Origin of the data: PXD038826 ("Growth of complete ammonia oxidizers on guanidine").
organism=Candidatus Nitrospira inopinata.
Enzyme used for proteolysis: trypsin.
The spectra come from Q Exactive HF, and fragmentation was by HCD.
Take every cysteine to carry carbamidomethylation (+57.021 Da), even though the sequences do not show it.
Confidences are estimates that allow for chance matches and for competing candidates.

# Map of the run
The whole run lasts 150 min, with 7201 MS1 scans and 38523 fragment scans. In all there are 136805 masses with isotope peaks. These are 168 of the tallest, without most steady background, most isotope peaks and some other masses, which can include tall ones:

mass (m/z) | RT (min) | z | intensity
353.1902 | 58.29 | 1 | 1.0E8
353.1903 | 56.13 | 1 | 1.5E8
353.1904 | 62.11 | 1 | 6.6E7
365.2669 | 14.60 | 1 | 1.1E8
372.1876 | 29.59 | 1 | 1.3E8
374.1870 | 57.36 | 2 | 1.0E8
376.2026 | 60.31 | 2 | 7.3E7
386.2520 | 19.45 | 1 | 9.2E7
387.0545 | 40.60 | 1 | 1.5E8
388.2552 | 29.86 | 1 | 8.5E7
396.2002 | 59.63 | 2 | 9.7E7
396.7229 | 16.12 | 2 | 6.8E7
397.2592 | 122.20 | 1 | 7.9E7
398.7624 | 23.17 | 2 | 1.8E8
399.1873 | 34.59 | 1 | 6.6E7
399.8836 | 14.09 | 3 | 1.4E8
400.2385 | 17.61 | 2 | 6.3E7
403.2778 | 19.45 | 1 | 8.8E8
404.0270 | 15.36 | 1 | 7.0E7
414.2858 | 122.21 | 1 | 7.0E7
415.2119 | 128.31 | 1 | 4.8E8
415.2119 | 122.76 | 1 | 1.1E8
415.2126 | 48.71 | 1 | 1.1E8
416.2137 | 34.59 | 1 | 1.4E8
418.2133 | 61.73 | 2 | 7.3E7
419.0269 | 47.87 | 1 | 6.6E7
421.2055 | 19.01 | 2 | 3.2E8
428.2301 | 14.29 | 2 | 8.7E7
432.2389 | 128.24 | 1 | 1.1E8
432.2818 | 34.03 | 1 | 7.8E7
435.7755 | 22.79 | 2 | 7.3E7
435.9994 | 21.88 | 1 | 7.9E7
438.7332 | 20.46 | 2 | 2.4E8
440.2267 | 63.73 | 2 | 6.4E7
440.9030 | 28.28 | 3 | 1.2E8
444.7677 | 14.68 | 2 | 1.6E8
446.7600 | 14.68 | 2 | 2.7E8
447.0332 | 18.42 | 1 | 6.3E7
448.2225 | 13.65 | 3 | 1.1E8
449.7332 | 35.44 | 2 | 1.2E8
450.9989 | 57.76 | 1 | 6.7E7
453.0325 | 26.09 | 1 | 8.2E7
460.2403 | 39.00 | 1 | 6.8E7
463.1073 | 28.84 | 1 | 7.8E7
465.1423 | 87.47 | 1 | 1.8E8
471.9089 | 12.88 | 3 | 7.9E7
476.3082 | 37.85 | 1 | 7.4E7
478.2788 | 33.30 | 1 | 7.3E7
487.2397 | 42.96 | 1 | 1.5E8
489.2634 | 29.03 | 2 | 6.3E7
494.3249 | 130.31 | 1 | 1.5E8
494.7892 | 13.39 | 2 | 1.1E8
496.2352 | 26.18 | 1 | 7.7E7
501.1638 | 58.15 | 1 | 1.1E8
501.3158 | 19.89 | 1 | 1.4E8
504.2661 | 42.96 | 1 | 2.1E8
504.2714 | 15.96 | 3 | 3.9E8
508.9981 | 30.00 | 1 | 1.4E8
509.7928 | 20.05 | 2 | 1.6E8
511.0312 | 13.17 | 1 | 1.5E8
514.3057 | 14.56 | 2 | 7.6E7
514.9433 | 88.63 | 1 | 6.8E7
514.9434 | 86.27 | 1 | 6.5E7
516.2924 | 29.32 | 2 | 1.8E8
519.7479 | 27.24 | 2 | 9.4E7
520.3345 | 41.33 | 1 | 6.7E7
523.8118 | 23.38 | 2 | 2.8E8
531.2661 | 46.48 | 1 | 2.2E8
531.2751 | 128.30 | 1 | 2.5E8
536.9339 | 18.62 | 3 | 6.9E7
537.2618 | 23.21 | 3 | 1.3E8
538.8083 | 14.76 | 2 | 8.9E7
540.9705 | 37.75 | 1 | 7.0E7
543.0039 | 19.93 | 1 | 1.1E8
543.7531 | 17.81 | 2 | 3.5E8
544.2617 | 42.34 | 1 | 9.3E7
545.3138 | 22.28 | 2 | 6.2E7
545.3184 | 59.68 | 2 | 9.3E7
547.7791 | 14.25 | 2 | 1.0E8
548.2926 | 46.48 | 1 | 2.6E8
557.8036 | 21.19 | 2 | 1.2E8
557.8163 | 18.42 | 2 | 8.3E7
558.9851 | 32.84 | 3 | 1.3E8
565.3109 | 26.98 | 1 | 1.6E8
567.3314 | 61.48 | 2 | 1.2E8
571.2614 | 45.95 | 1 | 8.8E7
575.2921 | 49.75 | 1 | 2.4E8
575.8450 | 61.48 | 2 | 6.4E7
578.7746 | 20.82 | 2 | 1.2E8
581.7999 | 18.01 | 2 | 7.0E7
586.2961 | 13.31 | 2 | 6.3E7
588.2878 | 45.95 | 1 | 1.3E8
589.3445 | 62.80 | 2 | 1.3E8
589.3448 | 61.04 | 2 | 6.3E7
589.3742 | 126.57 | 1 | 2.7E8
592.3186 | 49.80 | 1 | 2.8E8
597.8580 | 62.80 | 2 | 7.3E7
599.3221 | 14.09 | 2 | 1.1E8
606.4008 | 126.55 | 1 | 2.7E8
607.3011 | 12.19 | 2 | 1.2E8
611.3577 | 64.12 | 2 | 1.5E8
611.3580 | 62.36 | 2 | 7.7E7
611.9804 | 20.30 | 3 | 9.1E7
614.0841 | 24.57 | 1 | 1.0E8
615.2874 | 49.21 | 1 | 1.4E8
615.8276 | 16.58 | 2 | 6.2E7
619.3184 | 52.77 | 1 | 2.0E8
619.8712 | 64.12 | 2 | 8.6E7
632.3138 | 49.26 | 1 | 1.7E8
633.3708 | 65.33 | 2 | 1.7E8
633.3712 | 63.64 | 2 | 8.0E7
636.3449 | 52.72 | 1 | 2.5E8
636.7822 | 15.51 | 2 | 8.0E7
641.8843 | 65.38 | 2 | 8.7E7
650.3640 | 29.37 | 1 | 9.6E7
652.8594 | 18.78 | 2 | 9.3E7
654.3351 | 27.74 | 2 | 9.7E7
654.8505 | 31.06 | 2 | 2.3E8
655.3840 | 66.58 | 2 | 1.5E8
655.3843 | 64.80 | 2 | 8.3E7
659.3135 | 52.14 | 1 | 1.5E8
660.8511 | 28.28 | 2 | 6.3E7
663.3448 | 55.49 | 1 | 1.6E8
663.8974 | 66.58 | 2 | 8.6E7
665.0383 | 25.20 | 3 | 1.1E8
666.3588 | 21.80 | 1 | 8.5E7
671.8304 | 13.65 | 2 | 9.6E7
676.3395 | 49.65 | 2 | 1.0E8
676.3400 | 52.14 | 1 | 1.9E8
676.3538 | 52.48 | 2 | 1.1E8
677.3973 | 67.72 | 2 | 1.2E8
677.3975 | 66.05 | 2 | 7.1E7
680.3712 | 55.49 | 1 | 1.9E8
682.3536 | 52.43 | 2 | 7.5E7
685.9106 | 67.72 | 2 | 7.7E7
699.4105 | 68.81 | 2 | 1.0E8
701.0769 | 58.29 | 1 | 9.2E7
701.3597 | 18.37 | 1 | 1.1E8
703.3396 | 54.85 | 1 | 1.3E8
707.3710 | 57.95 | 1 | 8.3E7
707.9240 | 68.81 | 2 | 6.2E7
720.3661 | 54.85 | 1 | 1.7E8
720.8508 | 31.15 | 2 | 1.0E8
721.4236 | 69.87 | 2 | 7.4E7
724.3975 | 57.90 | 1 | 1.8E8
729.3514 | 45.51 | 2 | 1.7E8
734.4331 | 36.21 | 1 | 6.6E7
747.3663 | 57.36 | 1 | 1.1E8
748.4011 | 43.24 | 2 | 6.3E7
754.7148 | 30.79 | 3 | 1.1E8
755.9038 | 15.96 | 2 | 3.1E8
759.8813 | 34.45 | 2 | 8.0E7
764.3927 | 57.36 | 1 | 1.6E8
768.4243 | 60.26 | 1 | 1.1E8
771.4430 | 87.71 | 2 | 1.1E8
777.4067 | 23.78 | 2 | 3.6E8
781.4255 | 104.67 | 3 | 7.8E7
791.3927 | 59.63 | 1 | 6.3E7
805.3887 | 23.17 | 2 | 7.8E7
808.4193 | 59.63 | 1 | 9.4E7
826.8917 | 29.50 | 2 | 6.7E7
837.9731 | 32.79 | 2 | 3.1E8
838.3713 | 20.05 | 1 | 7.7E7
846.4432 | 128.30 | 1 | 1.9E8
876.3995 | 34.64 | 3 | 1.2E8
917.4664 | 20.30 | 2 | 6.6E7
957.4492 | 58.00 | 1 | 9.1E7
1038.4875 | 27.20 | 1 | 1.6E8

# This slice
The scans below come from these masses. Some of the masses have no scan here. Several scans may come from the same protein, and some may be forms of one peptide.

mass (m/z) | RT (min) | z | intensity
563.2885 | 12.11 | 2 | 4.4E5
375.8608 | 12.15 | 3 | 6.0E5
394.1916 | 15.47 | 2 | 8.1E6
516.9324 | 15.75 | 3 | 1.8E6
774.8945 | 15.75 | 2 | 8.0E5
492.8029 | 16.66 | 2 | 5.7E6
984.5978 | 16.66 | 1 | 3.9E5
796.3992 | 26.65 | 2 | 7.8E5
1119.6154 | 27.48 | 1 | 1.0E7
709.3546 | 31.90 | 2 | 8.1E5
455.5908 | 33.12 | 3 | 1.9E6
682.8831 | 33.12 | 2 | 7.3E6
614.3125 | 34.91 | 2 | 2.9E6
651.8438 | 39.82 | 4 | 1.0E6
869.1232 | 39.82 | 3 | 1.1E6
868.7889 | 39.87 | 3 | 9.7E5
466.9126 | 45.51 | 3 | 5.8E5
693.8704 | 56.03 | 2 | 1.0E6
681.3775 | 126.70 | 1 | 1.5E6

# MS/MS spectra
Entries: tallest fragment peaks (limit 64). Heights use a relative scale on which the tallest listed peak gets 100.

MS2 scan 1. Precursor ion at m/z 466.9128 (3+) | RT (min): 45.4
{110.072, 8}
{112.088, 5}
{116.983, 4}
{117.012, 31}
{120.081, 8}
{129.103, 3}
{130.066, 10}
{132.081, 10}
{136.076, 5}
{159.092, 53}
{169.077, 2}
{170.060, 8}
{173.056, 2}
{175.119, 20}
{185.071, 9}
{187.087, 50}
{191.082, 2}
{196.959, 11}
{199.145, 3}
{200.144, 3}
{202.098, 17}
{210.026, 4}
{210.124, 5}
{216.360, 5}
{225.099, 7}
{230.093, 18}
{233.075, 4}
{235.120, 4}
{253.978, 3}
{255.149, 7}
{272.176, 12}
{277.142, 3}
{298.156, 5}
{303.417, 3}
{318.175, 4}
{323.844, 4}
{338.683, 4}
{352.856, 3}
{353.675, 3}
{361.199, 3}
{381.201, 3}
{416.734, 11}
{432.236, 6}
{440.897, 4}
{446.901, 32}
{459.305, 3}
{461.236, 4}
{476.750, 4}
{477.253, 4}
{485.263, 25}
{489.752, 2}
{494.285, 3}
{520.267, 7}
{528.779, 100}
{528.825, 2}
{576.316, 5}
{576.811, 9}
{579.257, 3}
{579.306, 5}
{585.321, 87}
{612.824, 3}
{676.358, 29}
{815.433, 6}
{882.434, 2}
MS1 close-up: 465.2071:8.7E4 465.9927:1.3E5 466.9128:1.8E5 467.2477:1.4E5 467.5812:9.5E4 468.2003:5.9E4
Marked peaks: {"528.779": "y8^2", "585.321": "y9^2", "159.092": "W immonium", "676.358": "y5", "485.263": "y7^2", "175.119": "y1", "230.093": "b1", "202.098": "a1", "416.734": "y6^2", "576.811": "y9-NH3^2", "120.081": "F immonium", "110.072": "H immonium", "520.267": "y8-NH3^2", "225.099": "internal SH", "432.236": "y3", "815.433": "y6-NH3", "112.088": "R-NH3 immonium", "576.316": "y9-H2O^2", "579.306": "y4", "461.236": "p-NH3^3", "477.253": "y7-NH3^2 isotope", "476.750": "y7-NH3^2", "323.844": "y7^3", "338.683": "y5^2", "381.201": "internal SHR", "361.199": "y2", "353.675": "b5-NH3^2", "494.285": "internal LSHR", "352.856": "y8^3"}
Call: (carb)-WLSHRPFAWR (probable)
From: Heat shock protein, Hsp20 family (NITINOP_0928, A0A0S4KQ63, Candidatus Nitrospira)

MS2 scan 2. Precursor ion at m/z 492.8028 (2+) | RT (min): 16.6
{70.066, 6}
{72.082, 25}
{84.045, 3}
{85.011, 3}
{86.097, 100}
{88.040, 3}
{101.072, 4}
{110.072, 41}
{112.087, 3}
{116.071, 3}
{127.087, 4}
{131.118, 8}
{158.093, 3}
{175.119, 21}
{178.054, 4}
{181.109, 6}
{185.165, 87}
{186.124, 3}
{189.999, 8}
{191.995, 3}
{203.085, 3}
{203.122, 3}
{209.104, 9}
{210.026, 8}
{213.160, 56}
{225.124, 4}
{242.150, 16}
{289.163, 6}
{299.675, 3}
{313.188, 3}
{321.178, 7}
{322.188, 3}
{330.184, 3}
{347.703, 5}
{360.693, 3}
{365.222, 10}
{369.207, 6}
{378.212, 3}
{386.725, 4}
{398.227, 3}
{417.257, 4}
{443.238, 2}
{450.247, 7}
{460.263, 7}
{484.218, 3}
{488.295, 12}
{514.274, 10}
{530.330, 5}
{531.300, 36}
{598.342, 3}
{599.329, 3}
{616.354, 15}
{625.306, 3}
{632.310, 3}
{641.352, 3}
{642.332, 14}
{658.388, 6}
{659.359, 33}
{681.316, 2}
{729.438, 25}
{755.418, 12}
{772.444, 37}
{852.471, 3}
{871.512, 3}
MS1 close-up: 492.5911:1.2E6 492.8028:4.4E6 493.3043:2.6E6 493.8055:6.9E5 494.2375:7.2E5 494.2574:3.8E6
Marked peaks: {"86.097": "L/I immonium", "185.165": "a2", "213.160": "b2", "772.444": "y6", "531.300": "y4", "659.359": "y5", "72.082": "V immonium", "175.119": "y1", "242.150": "internal IQ", "642.332": "y5-NH3", "755.418": "y6-NH3", "514.274": "y4-NH3", "460.263": "y3", "289.163": "y2", "101.072": "Q immonium", "386.725": "y6^2", "378.212": "y6-NH3^2", "158.093": "y1-NH3", "330.184": "y5^2", "112.087": "R-NH3 immonium", "871.512": "y7", "84.045": "Q-NH3 immonium", "313.188": "internal IQA", "443.238": "y3-NH3"}
Call: LVIQAK(carb)NR (probable)
From: Lipoprotein (NITINOP_0329, A0A0S4KPP4, Candidatus Nitrospira)

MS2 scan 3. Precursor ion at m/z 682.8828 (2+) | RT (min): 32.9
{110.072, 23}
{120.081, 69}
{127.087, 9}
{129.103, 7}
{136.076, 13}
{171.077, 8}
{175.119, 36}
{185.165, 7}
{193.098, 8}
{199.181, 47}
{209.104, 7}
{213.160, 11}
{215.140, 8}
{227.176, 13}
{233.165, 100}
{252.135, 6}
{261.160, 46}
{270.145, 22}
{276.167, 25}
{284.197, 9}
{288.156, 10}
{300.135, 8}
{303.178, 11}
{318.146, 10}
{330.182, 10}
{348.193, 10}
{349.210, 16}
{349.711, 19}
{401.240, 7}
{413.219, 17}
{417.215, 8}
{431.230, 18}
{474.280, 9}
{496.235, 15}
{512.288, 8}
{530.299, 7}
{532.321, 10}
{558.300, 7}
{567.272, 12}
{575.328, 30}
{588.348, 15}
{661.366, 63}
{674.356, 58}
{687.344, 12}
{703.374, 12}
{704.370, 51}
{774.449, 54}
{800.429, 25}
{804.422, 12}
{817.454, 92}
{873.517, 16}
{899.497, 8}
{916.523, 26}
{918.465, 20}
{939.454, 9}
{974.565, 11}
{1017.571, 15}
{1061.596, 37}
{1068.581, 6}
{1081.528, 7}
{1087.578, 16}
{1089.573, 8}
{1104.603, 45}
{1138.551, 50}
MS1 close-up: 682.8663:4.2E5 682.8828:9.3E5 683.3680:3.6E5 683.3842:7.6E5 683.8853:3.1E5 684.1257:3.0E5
Marked peaks: {"233.165": "a2", "817.454": "y6", "120.081": "F immonium", "704.370": "y5", "261.160": "b2", "1104.603": "y9", "175.119": "y1", "575.328": "y4", "916.523": "y7", "800.429": "y6-NH3", "270.145": "internal STV-H2O", "431.230": "b4-H2O", "1087.578": "y9-NH3", "1017.571": "y8", "687.344": "y5-NH3", "303.178": "y2", "213.160": "internal VI", "330.182": "b3-H2O", "288.156": "internal STV", "348.193": "b3", "474.280": "y3", "899.497": "y7-NH3", "185.165": "internal VI-CO", "401.240": "internal STVI", "530.299": "b5-H2O", "558.300": "y4-NH3"}
Call: LFSTVIETK(carb)QR (probable)
From: Lipoprotein (NITINOP_0329, A0A0S4KPP4, Candidatus Nitrospira)

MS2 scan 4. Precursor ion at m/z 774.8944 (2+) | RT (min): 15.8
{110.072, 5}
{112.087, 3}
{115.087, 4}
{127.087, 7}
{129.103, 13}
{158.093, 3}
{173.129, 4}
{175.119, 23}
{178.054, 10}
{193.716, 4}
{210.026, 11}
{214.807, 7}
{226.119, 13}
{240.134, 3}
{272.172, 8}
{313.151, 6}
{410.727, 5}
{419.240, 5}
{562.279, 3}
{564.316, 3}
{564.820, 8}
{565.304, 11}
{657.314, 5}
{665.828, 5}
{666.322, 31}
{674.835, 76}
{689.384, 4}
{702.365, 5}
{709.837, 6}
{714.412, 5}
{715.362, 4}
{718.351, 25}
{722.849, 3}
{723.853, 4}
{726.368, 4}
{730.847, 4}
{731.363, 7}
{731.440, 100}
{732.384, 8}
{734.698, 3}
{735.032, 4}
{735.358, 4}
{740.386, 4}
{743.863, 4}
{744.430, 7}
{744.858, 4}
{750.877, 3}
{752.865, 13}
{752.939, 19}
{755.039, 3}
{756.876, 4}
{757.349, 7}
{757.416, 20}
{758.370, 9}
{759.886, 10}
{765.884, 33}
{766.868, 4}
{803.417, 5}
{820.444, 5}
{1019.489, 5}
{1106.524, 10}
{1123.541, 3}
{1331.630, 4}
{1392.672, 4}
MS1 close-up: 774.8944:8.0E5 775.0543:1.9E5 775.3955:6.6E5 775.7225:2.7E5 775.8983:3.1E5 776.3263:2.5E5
Marked peaks: {"674.835": "y12^2", "765.884": "p-H2O^2", "666.322": "y12-NH3^2", "718.351": "y13^2", "175.119": "y1", "226.119": "internal PQ", "1106.524": "y10-NH3", "272.172": "y2", "709.837": "y13-NH3^2", "313.151": "internal SPQ", "803.417": "y7-NH3", "410.727": "y7^2", "419.240": "y3", "665.828": "y12-H2O^2", "820.444": "y7", "1019.489": "y9-NH3", "702.365": "y6-NH3", "1331.630": "y12-NH3", "173.129": "a2", "158.093": "y1-NH3", "562.279": "y10^2", "1123.541": "y10", "112.087": "R-NH3 immonium"}
Call: ISPQSSETGSRFPR (confident)
From: histidine kinase (NITINOP_1175, A0A0S4KUP7, Candidatus Nitrospira)

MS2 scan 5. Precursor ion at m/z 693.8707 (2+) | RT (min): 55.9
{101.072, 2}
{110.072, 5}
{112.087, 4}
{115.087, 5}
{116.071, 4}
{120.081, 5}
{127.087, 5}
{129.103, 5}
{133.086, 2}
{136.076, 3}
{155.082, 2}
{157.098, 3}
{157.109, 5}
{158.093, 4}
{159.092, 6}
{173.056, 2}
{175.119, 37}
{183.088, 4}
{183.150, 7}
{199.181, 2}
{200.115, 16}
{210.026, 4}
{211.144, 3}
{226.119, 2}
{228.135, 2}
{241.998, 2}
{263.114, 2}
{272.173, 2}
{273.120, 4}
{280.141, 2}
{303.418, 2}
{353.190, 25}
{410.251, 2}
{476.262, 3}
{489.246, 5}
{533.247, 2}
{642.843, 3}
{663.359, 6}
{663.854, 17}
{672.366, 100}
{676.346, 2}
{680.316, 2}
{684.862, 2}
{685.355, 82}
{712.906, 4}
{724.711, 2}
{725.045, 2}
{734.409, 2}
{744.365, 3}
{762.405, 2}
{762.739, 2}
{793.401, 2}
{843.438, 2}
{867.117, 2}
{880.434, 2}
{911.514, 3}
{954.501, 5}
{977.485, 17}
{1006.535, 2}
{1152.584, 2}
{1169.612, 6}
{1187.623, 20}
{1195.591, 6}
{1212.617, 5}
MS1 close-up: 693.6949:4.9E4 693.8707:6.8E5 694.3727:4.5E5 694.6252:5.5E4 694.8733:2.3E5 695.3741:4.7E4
Marked peaks: {"685.355": "p-NH3^2", "175.119": "y1", "1187.623": "y10", "977.485": "y8", "200.115": "b1", "183.150": "internal PL-CO", "1195.591": "b10-NH3", "1169.612": "y10-H2O", "159.092": "W immonium", "157.109": "y1-H2O", "489.246": "y8^2", "120.081": "F immonium", "1212.617": "b10", "273.120": "y2-NH3", "158.093": "y1-NH3", "112.087": "R-NH3 immonium", "211.144": "internal PL", "911.514": "b8", "410.251": "b3", "680.316": "y5", "793.401": "y6", "280.141": "b2-NH3", "533.247": "y4", "880.434": "y7", "684.862": "p-H2O^2"}
Call: (carb)-RPLPSLFGWDR (probable)
From: Heat shock protein, Hsp20 family (NITINOP_0928, A0A0S4KQ63, Candidatus Nitrospira)

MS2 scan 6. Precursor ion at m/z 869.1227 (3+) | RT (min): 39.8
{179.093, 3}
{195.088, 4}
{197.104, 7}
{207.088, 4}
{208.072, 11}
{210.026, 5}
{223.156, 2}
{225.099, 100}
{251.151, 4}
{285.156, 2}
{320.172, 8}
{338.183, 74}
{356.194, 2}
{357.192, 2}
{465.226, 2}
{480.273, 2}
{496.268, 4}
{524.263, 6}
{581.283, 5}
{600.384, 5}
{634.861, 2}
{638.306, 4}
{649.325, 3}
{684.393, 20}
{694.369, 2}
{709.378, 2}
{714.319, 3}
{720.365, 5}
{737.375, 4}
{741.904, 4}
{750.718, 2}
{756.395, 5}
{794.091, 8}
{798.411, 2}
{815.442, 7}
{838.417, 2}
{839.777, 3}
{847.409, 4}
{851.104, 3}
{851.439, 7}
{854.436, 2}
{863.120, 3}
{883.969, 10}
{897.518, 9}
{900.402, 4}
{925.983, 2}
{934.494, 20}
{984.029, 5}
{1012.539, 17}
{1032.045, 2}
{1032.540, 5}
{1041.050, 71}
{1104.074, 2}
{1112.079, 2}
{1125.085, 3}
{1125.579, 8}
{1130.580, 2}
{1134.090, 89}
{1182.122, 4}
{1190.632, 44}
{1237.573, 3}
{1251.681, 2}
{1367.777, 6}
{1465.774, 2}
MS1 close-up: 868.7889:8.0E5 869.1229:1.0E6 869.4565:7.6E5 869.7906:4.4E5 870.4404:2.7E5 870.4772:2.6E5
Marked peaks: {"225.099": "b2", "1134.090": "y21^2", "338.183": "b3", "1041.050": "y20^2", "1190.632": "y22^2", "684.393": "y13^2", "934.494": "y17^2", "1012.539": "y19^2", "883.969": "y16^2", "897.518": "y8", "794.091": "y22^3", "1125.579": "y21-NH3^2", "320.172": "b3-H2O", "815.442": "y15^2", "197.104": "a2", "524.263": "b4", "1367.777": "y13", "756.395": "y21^3", "984.029": "y18^2", "600.384": "y5", "581.283": "b5", "1032.540": "y20-NH3^2", "496.268": "a4", "1182.122": "y22-NH3^2", "737.375": "b7", "741.904": "y14^2", "638.306": "b6", "251.151": "internal HL", "207.088": "b2-H2O", "839.777": "y23^3", "1125.085": "y21-H2O^2", "1237.573": "b11", "1032.045": "y20-H2O^2", "709.378": "a7", "1251.681": "y12-NH3", "1465.774": "y14-NH3", "223.156": "internal HL-CO", "634.861": "y12^2", "357.192": "y3-NH3", "925.983": "y17-NH3^2", "838.417": "b8"}
Call: SHLWGGVTHFDVTGGRPAELIAQR isolated at M+1 (confident)
From: Lipoprotein (NITINOP_0329, A0A0S4KPP4, Candidatus Nitrospira)

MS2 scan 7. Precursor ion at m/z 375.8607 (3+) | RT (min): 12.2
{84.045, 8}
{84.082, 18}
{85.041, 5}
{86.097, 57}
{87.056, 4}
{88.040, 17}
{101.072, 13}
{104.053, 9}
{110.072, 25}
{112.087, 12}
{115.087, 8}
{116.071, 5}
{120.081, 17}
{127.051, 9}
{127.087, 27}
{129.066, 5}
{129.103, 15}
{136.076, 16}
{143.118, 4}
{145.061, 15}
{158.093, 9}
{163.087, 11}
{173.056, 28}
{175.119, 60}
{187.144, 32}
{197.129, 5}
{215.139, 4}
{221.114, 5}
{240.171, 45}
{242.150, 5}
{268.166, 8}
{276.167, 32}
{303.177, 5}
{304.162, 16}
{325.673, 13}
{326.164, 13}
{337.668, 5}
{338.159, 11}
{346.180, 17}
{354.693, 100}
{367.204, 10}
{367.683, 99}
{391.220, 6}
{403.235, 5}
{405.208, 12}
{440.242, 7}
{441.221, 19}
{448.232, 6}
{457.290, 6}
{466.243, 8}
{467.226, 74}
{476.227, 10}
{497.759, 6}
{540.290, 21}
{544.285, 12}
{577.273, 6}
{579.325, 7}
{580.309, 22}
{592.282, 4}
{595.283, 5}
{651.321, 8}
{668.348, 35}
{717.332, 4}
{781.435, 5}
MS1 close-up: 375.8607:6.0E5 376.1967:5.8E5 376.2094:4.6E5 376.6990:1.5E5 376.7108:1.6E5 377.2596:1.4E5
Marked peaks: {"467.226": "b9-H2O^2", "175.119": "y1", "86.097": "L/I immonium", "668.348": "y5", "173.056": "b2", "110.072": "H immonium", "540.290": "y4", "441.221": "y3", "88.040": "a1", "304.162": "y2", "145.061": "a2", "101.072": "Q immonium", "326.164": "y5-NH3^2", "325.673": "y5-H2O^2", "112.087": "R-NH3 immonium", "476.227": "b9^2", "158.093": "y1-NH3", "84.045": "E-H2O immonium", "651.321": "y5-NH3", "391.220": "y6^2", "781.435": "y6", "221.114": "y3^2"}
Call: DGATIQVHER (confident)
From: histidine kinase (NITINOP_1175, A0A0S4KUP7, Candidatus Nitrospira)

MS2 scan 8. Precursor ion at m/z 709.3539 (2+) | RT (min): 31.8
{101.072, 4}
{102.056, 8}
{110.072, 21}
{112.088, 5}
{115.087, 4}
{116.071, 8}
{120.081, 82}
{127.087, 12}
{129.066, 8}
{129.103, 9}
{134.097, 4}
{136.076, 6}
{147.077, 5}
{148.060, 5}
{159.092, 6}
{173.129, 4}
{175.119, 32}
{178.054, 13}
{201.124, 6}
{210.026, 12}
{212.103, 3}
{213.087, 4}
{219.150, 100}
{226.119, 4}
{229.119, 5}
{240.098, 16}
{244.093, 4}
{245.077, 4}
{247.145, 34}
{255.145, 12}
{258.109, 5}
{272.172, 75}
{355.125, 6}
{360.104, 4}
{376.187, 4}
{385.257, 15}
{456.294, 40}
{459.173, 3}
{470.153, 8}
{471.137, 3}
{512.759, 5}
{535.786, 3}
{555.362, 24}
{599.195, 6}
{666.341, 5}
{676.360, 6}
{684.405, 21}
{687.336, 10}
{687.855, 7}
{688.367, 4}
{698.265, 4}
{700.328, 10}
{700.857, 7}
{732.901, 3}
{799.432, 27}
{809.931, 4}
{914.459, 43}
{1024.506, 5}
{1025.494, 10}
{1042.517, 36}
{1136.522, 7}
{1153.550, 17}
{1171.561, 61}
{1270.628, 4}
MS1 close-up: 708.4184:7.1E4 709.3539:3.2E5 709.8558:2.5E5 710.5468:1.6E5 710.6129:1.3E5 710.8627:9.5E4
Marked peaks: {"219.150": "a2", "120.081": "F immonium", "272.172": "y2", "1171.561": "y10", "914.459": "y8", "456.294": "y4", "1042.517": "y9", "247.145": "b2", "175.119": "y1", "799.432": "y7", "555.362": "y5", "684.405": "y6", "1153.550": "y10-H2O", "240.098": "internal EQ-H2O", "385.257": "y3", "255.145": "y2-NH3", "1025.494": "y9-NH3", "102.056": "E immonium", "201.124": "internal VE-CO", "229.119": "internal VE", "512.759": "y9-H2O^2", "1024.506": "y9-H2O", "258.109": "internal EQ", "112.088": "R-NH3 immonium", "376.187": "b3", "360.104": "internal DDE", "101.072": "Q immonium", "245.077": "internal DE", "1270.628": "y11", "244.093": "internal QD", "459.173": "internal DDEV"}
Call: FVEQDDEVAIPR (confident)
From: histidine kinase (NITINOP_1175, A0A0S4KUP7, Candidatus Nitrospira)

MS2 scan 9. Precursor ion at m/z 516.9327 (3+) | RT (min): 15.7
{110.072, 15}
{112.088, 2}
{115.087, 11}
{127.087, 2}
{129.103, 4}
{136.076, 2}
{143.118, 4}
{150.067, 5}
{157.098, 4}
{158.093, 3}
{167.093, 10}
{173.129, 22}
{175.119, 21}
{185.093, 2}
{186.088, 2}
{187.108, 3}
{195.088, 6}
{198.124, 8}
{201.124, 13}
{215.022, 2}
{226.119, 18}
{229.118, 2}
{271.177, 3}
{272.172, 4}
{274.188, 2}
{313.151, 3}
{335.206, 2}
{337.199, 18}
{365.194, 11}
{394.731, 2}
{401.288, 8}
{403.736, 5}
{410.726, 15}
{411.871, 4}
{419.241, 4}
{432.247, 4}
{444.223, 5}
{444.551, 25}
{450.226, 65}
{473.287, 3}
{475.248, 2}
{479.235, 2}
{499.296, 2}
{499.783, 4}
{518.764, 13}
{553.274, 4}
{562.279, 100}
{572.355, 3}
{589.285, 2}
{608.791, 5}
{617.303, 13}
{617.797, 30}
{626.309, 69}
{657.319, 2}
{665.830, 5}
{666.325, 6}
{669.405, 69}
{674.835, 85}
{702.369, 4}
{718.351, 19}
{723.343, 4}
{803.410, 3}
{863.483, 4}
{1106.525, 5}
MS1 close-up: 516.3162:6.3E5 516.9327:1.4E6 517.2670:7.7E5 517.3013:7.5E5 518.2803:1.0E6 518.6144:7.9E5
The same neutral mass as scan 4, in a different charge state and at about the same time. Recurring here: scan 4's y1, y2, y3, y7^2, y10^2, y12^2 and y13^2.
Marked peaks: {"562.279": "y10^2", "674.835": "y12^2", "626.309": "y11^2", "450.226": "y12^3", "617.797": "y11-NH3^2", "173.129": "a2", "175.119": "y1", "718.351": "y13^2", "226.119": "internal PQ", "410.726": "y7^2", "201.124": "b2", "617.303": "y11-H2O^2", "518.764": "y9^2", "198.124": "internal PQ-CO", "666.325": "y12-NH3^2", "665.830": "y12-H2O^2", "1106.525": "y10-NH3", "157.098": "internal SP-CO", "702.369": "y6-NH3", "553.274": "y10-H2O^2", "419.241": "y3", "272.172": "y2", "313.151": "internal SPQ", "158.093": "y1-NH3", "803.410": "y7-NH3", "475.248": "y8^2", "185.093": "internal SP", "112.088": "R-NH3 immonium", "479.235": "y13^3"}
Call: ISPQSSETGSRFPR (confident)
From: histidine kinase (NITINOP_1175, A0A0S4KUP7, Candidatus Nitrospira)

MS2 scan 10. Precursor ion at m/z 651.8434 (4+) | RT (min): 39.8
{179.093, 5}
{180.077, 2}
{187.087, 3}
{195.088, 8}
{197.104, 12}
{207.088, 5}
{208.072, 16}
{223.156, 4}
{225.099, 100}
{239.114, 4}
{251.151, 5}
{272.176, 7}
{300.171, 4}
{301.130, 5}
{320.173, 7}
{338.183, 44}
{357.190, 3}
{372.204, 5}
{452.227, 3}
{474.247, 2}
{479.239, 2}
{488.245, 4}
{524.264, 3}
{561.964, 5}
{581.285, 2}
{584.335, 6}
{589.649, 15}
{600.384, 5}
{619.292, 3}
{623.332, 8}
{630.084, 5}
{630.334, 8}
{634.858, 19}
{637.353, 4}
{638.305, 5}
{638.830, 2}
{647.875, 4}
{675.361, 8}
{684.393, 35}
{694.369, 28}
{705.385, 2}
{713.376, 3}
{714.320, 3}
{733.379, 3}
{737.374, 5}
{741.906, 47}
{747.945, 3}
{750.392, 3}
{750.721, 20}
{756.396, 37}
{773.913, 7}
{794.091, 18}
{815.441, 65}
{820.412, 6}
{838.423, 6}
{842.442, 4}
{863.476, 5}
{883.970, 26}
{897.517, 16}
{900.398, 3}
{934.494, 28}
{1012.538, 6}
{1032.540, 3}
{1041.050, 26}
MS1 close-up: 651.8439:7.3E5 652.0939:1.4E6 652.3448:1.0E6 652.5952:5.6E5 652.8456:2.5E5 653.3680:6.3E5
Marked peaks: {"225.099": "b2", "815.441": "y15^2", "741.906": "y14^2", "338.183": "b3", "756.396": "y21^3", "684.393": "y13^2", "934.494": "y17^2", "694.369": "y20^3", "1041.050": "y20^2", "883.970": "y16^2", "634.858": "y12^2", "794.091": "y22^3", "897.517": "y8", "589.649": "y16^3", "197.104": "a2", "623.332": "y17^3", "675.361": "y19^3", "630.334": "y23^4 isotope", "320.173": "b3-H2O", "272.176": "internal LW-CO", "820.412": "b8-H2O", "584.335": "y11^2", "838.423": "b8", "1012.538": "y19^2", "301.130": "internal WGG", "638.305": "b6", "207.088": "b2-H2O", "600.384": "y5", "251.151": "internal HL", "737.374": "b7", "630.084": "y23^4", "300.171": "internal LW", "239.114": "internal TH", "488.245": "b9^2", "223.156": "internal HL-CO", "619.292": "b11^2", "524.264": "b4", "357.190": "y3-NH3", "1032.540": "y20-NH3^2", "479.239": "b9-H2O^2", "581.285": "b5"}
Call: SHLWGGVTHFDVTGGRPAELIAQR (confident)
From: Lipoprotein (NITINOP_0329, A0A0S4KPP4, Candidatus Nitrospira)

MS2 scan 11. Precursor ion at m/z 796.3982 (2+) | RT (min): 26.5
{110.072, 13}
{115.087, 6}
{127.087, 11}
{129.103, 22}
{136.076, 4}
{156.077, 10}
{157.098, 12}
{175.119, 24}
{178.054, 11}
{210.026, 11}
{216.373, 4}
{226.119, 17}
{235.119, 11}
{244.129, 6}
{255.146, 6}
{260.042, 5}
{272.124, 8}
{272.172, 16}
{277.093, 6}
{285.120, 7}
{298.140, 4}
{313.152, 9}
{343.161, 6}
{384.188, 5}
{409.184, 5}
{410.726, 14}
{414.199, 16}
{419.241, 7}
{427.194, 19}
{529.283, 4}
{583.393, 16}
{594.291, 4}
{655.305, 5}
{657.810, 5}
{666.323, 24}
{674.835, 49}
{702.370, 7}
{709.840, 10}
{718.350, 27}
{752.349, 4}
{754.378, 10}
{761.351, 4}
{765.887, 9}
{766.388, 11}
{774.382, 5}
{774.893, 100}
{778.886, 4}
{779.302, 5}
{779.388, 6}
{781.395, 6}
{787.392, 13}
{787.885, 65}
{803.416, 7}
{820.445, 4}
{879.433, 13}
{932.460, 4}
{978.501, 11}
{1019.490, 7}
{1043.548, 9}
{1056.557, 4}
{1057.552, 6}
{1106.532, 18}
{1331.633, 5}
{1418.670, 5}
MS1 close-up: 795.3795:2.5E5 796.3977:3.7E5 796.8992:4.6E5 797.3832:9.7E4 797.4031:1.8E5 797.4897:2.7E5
Marked peaks: {"787.885": "p-NH3^2", "674.835": "y12^2", "718.350": "y13^2", "175.119": "y1", "666.323": "y12-NH3^2", "129.103": "a1", "1106.532": "y10-NH3", "226.119": "b2-H2O", "272.172": "y2", "410.726": "y7^2", "787.392": "p-H2O^2", "157.098": "b1", "709.840": "y13-NH3^2", "313.152": "internal SPQ", "702.370": "y6-NH3", "419.241": "y3", "803.416": "y7-NH3", "1019.490": "y9-NH3", "244.129": "b2", "255.146": "y2-NH3", "1418.670": "y13-NH3", "1331.633": "y12-NH3", "932.460": "y8-NH3", "820.445": "y7"}
Call: (carb)-ISPQSSETGSRFPR (possible)
From: histidine kinase (NITINOP_1175, A0A0S4KUP7, Candidatus Nitrospira), if the peptide is right

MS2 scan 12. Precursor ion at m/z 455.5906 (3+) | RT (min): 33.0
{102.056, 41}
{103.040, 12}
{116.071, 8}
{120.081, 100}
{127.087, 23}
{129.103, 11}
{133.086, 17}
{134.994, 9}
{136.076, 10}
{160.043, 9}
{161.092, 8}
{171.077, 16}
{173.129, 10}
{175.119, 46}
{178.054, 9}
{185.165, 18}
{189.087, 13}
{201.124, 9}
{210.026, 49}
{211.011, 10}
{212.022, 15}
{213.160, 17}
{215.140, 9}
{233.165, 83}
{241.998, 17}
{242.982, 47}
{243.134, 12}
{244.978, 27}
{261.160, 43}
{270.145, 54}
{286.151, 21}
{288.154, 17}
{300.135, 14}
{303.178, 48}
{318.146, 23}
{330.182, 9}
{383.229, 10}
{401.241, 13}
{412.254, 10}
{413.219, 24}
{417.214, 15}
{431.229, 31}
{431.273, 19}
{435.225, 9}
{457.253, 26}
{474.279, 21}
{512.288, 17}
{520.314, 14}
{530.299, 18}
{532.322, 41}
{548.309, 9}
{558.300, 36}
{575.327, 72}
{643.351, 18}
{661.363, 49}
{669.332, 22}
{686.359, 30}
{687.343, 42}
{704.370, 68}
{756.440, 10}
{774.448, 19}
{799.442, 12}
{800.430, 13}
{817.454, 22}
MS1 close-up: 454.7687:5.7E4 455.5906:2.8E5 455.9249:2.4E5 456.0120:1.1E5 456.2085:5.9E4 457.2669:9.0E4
The same neutral mass as scan 3, in a different charge state and at about the same time. The peaks in common include scan 3's b2, y1, y2, y3, y4, y5 and y6.
Marked peaks: {"120.081": "F immonium", "233.165": "a2", "575.327": "y4", "704.370": "y5", "270.145": "internal STV-H2O", "303.178": "y2", "175.119": "y1", "261.160": "b2", "687.343": "y5-NH3", "102.056": "E immonium", "558.300": "y4-NH3", "431.229": "b4-H2O", "686.359": "y5-H2O", "457.253": "y3-NH3", "817.454": "y6", "474.279": "y3", "286.151": "y2-NH3", "530.299": "b5-H2O", "185.165": "internal VI-CO", "213.160": "internal VI", "288.154": "internal STV", "171.077": "internal ST-H2O", "520.314": "a5", "401.241": "internal STVI", "189.087": "internal ST", "800.430": "y6-NH3", "243.134": "internal IE", "799.442": "y6-H2O", "173.129": "internal TV-CO", "201.124": "internal TV", "435.225": "internal FSTV", "330.182": "b3-H2O", "548.309": "b5", "215.140": "internal IE-CO", "161.092": "internal ST-CO"}
Call: LFSTVIETK(carb)QR (probable)
From: Lipoprotein (NITINOP_0329, A0A0S4KPP4, Candidatus Nitrospira)

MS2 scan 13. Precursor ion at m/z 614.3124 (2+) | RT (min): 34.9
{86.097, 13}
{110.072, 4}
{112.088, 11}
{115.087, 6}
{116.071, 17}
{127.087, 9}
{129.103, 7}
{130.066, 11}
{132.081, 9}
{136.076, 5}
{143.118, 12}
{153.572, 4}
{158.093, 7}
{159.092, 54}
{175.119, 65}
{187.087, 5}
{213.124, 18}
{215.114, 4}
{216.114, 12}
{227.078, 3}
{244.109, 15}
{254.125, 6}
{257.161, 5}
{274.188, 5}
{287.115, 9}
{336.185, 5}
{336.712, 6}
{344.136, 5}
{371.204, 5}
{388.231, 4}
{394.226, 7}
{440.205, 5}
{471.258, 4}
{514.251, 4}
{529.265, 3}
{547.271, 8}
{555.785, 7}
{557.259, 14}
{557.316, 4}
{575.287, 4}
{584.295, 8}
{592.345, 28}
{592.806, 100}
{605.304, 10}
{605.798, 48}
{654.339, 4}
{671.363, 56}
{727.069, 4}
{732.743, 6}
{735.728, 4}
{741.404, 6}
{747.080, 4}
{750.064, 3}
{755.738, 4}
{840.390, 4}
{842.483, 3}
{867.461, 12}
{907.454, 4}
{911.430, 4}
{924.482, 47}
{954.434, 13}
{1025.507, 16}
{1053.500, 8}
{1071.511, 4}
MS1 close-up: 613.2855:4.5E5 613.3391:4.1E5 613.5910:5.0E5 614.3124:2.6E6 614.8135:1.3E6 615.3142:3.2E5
Marked peaks: {"175.119": "y1", "671.363": "y5", "159.092": "W immonium", "605.798": "p-NH3^2", "924.482": "y8-NH3", "1025.507": "a9", "244.109": "internal WG", "557.259": "b5", "954.434": "b8", "216.114": "internal WG-CO", "867.461": "y7-NH3", "112.088": "R-NH3 immonium", "605.304": "p-H2O^2", "287.115": "b2", "1053.500": "b9", "158.093": "y1-NH3", "555.785": "y9-NH3^2", "274.188": "y2", "371.204": "y3-NH3", "336.185": "y5^2", "344.136": "b3", "257.161": "y2-NH3", "840.390": "b7", "471.258": "y8^2", "388.231": "y3", "654.339": "y5-NH3", "529.265": "a5"}
Call: (carb)-GWGGRPWNVR (probable)
From: Lipoprotein (NITINOP_0329, A0A0S4KPP4, Candidatus Nitrospira)

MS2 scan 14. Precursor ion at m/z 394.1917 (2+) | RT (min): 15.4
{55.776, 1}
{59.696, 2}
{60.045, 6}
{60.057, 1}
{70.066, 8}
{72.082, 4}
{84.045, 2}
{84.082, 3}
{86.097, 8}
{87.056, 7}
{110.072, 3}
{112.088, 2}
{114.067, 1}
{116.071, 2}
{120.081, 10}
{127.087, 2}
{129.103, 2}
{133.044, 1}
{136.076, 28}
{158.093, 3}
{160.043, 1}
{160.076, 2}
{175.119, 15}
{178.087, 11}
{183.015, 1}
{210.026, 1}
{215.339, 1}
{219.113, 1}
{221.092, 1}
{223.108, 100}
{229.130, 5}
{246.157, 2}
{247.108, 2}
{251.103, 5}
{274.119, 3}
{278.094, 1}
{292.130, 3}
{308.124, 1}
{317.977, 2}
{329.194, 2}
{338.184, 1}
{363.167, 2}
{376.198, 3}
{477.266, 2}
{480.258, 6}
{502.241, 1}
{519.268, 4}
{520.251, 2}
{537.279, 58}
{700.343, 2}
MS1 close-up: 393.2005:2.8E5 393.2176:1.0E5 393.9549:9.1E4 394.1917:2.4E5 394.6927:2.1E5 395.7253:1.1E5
Marked peaks: {"223.108": "a2", "537.279": "y5", "136.076": "Y immonium", "175.119": "y1", "120.081": "F immonium", "480.258": "y4", "60.045": "a1", "251.103": "b2", "229.130": "y2-NH3", "519.268": "y5-H2O", "274.119": "internal GSF-H2O", "376.198": "y3-NH3", "158.093": "y1-NH3", "292.130": "internal GSF", "246.157": "y2", "520.251": "y5-NH3", "112.088": "R-NH3 immonium", "700.343": "y6", "363.167": "internal GSFA", "308.124": "b3", "219.113": "internal FA", "221.092": "internal YG"}
Call: SYGSFAR (confident)
From: Heat shock protein, Hsp20 family (NITINOP_0928, A0A0S4KQ63, Candidatus Nitrospira)

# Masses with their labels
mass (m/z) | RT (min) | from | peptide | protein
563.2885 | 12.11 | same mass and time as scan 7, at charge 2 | DGATIQVHER | histidine kinase (A0A0S4KUP7)
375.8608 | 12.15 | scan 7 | DGATIQVHER | histidine kinase (A0A0S4KUP7)
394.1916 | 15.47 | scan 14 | SYGSFAR | Heat shock protein, Hsp20 family (A0A0S4KQ63)
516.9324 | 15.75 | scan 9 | ISPQSSETGSRFPR | histidine kinase (A0A0S4KUP7)
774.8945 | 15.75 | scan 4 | ISPQSSETGSRFPR | histidine kinase (A0A0S4KUP7)
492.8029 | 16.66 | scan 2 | LVIQAK(carb)NR | Lipoprotein (A0A0S4KPP4)
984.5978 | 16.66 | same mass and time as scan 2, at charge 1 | LVIQAK(carb)NR | Lipoprotein (A0A0S4KPP4)
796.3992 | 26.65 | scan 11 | (carb)-ISPQSSETGSRFPR (only a guess) | histidine kinase (A0A0S4KUP7), if the peptide is right
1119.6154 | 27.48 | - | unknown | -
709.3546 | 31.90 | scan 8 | FVEQDDEVAIPR | histidine kinase (A0A0S4KUP7)
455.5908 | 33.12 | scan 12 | LFSTVIETK(carb)QR | Lipoprotein (A0A0S4KPP4)
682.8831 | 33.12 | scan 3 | LFSTVIETK(carb)QR | Lipoprotein (A0A0S4KPP4)
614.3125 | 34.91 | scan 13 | (carb)-GWGGRPWNVR | Lipoprotein (A0A0S4KPP4)
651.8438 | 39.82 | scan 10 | SHLWGGVTHFDVTGGRPAELIAQR | Lipoprotein (A0A0S4KPP4)
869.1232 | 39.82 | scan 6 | SHLWGGVTHFDVTGGRPAELIAQR isolated at M+1 | Lipoprotein (A0A0S4KPP4)
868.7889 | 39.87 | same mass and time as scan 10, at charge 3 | SHLWGGVTHFDVTGGRPAELIAQR | Lipoprotein (A0A0S4KPP4)
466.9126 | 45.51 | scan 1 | (carb)-WLSHRPFAWR | Heat shock protein, Hsp20 family (A0A0S4KQ63)
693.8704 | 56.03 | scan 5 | (carb)-RPLPSLFGWDR | Heat shock protein, Hsp20 family (A0A0S4KQ63)
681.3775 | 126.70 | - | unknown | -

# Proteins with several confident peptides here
- Scans 1, 5 and 14: 3 peptides of Heat shock protein, Hsp20 family (NITINOP_0928, A0A0S4KQ63, Candidatus Nitrospira). These scans cover residues 38-58 and 117-123 of its 165 residues.
- Scans 2, 3, 6, 10, 12 and 13: 4 peptides of Lipoprotein (NITINOP_0329, A0A0S4KPP4, Candidatus Nitrospira). These scans cover residues 71-94, 103-112 and 141-159 of its 215 residues.
- Scans 4, 7, 8 and 9: 3 peptides of histidine kinase (NITINOP_1175, A0A0S4KUP7, Candidatus Nitrospira). These scans cover residues 5-18, 243-252 and 671-682 of its 811 residues. Scan 11 may belong here too.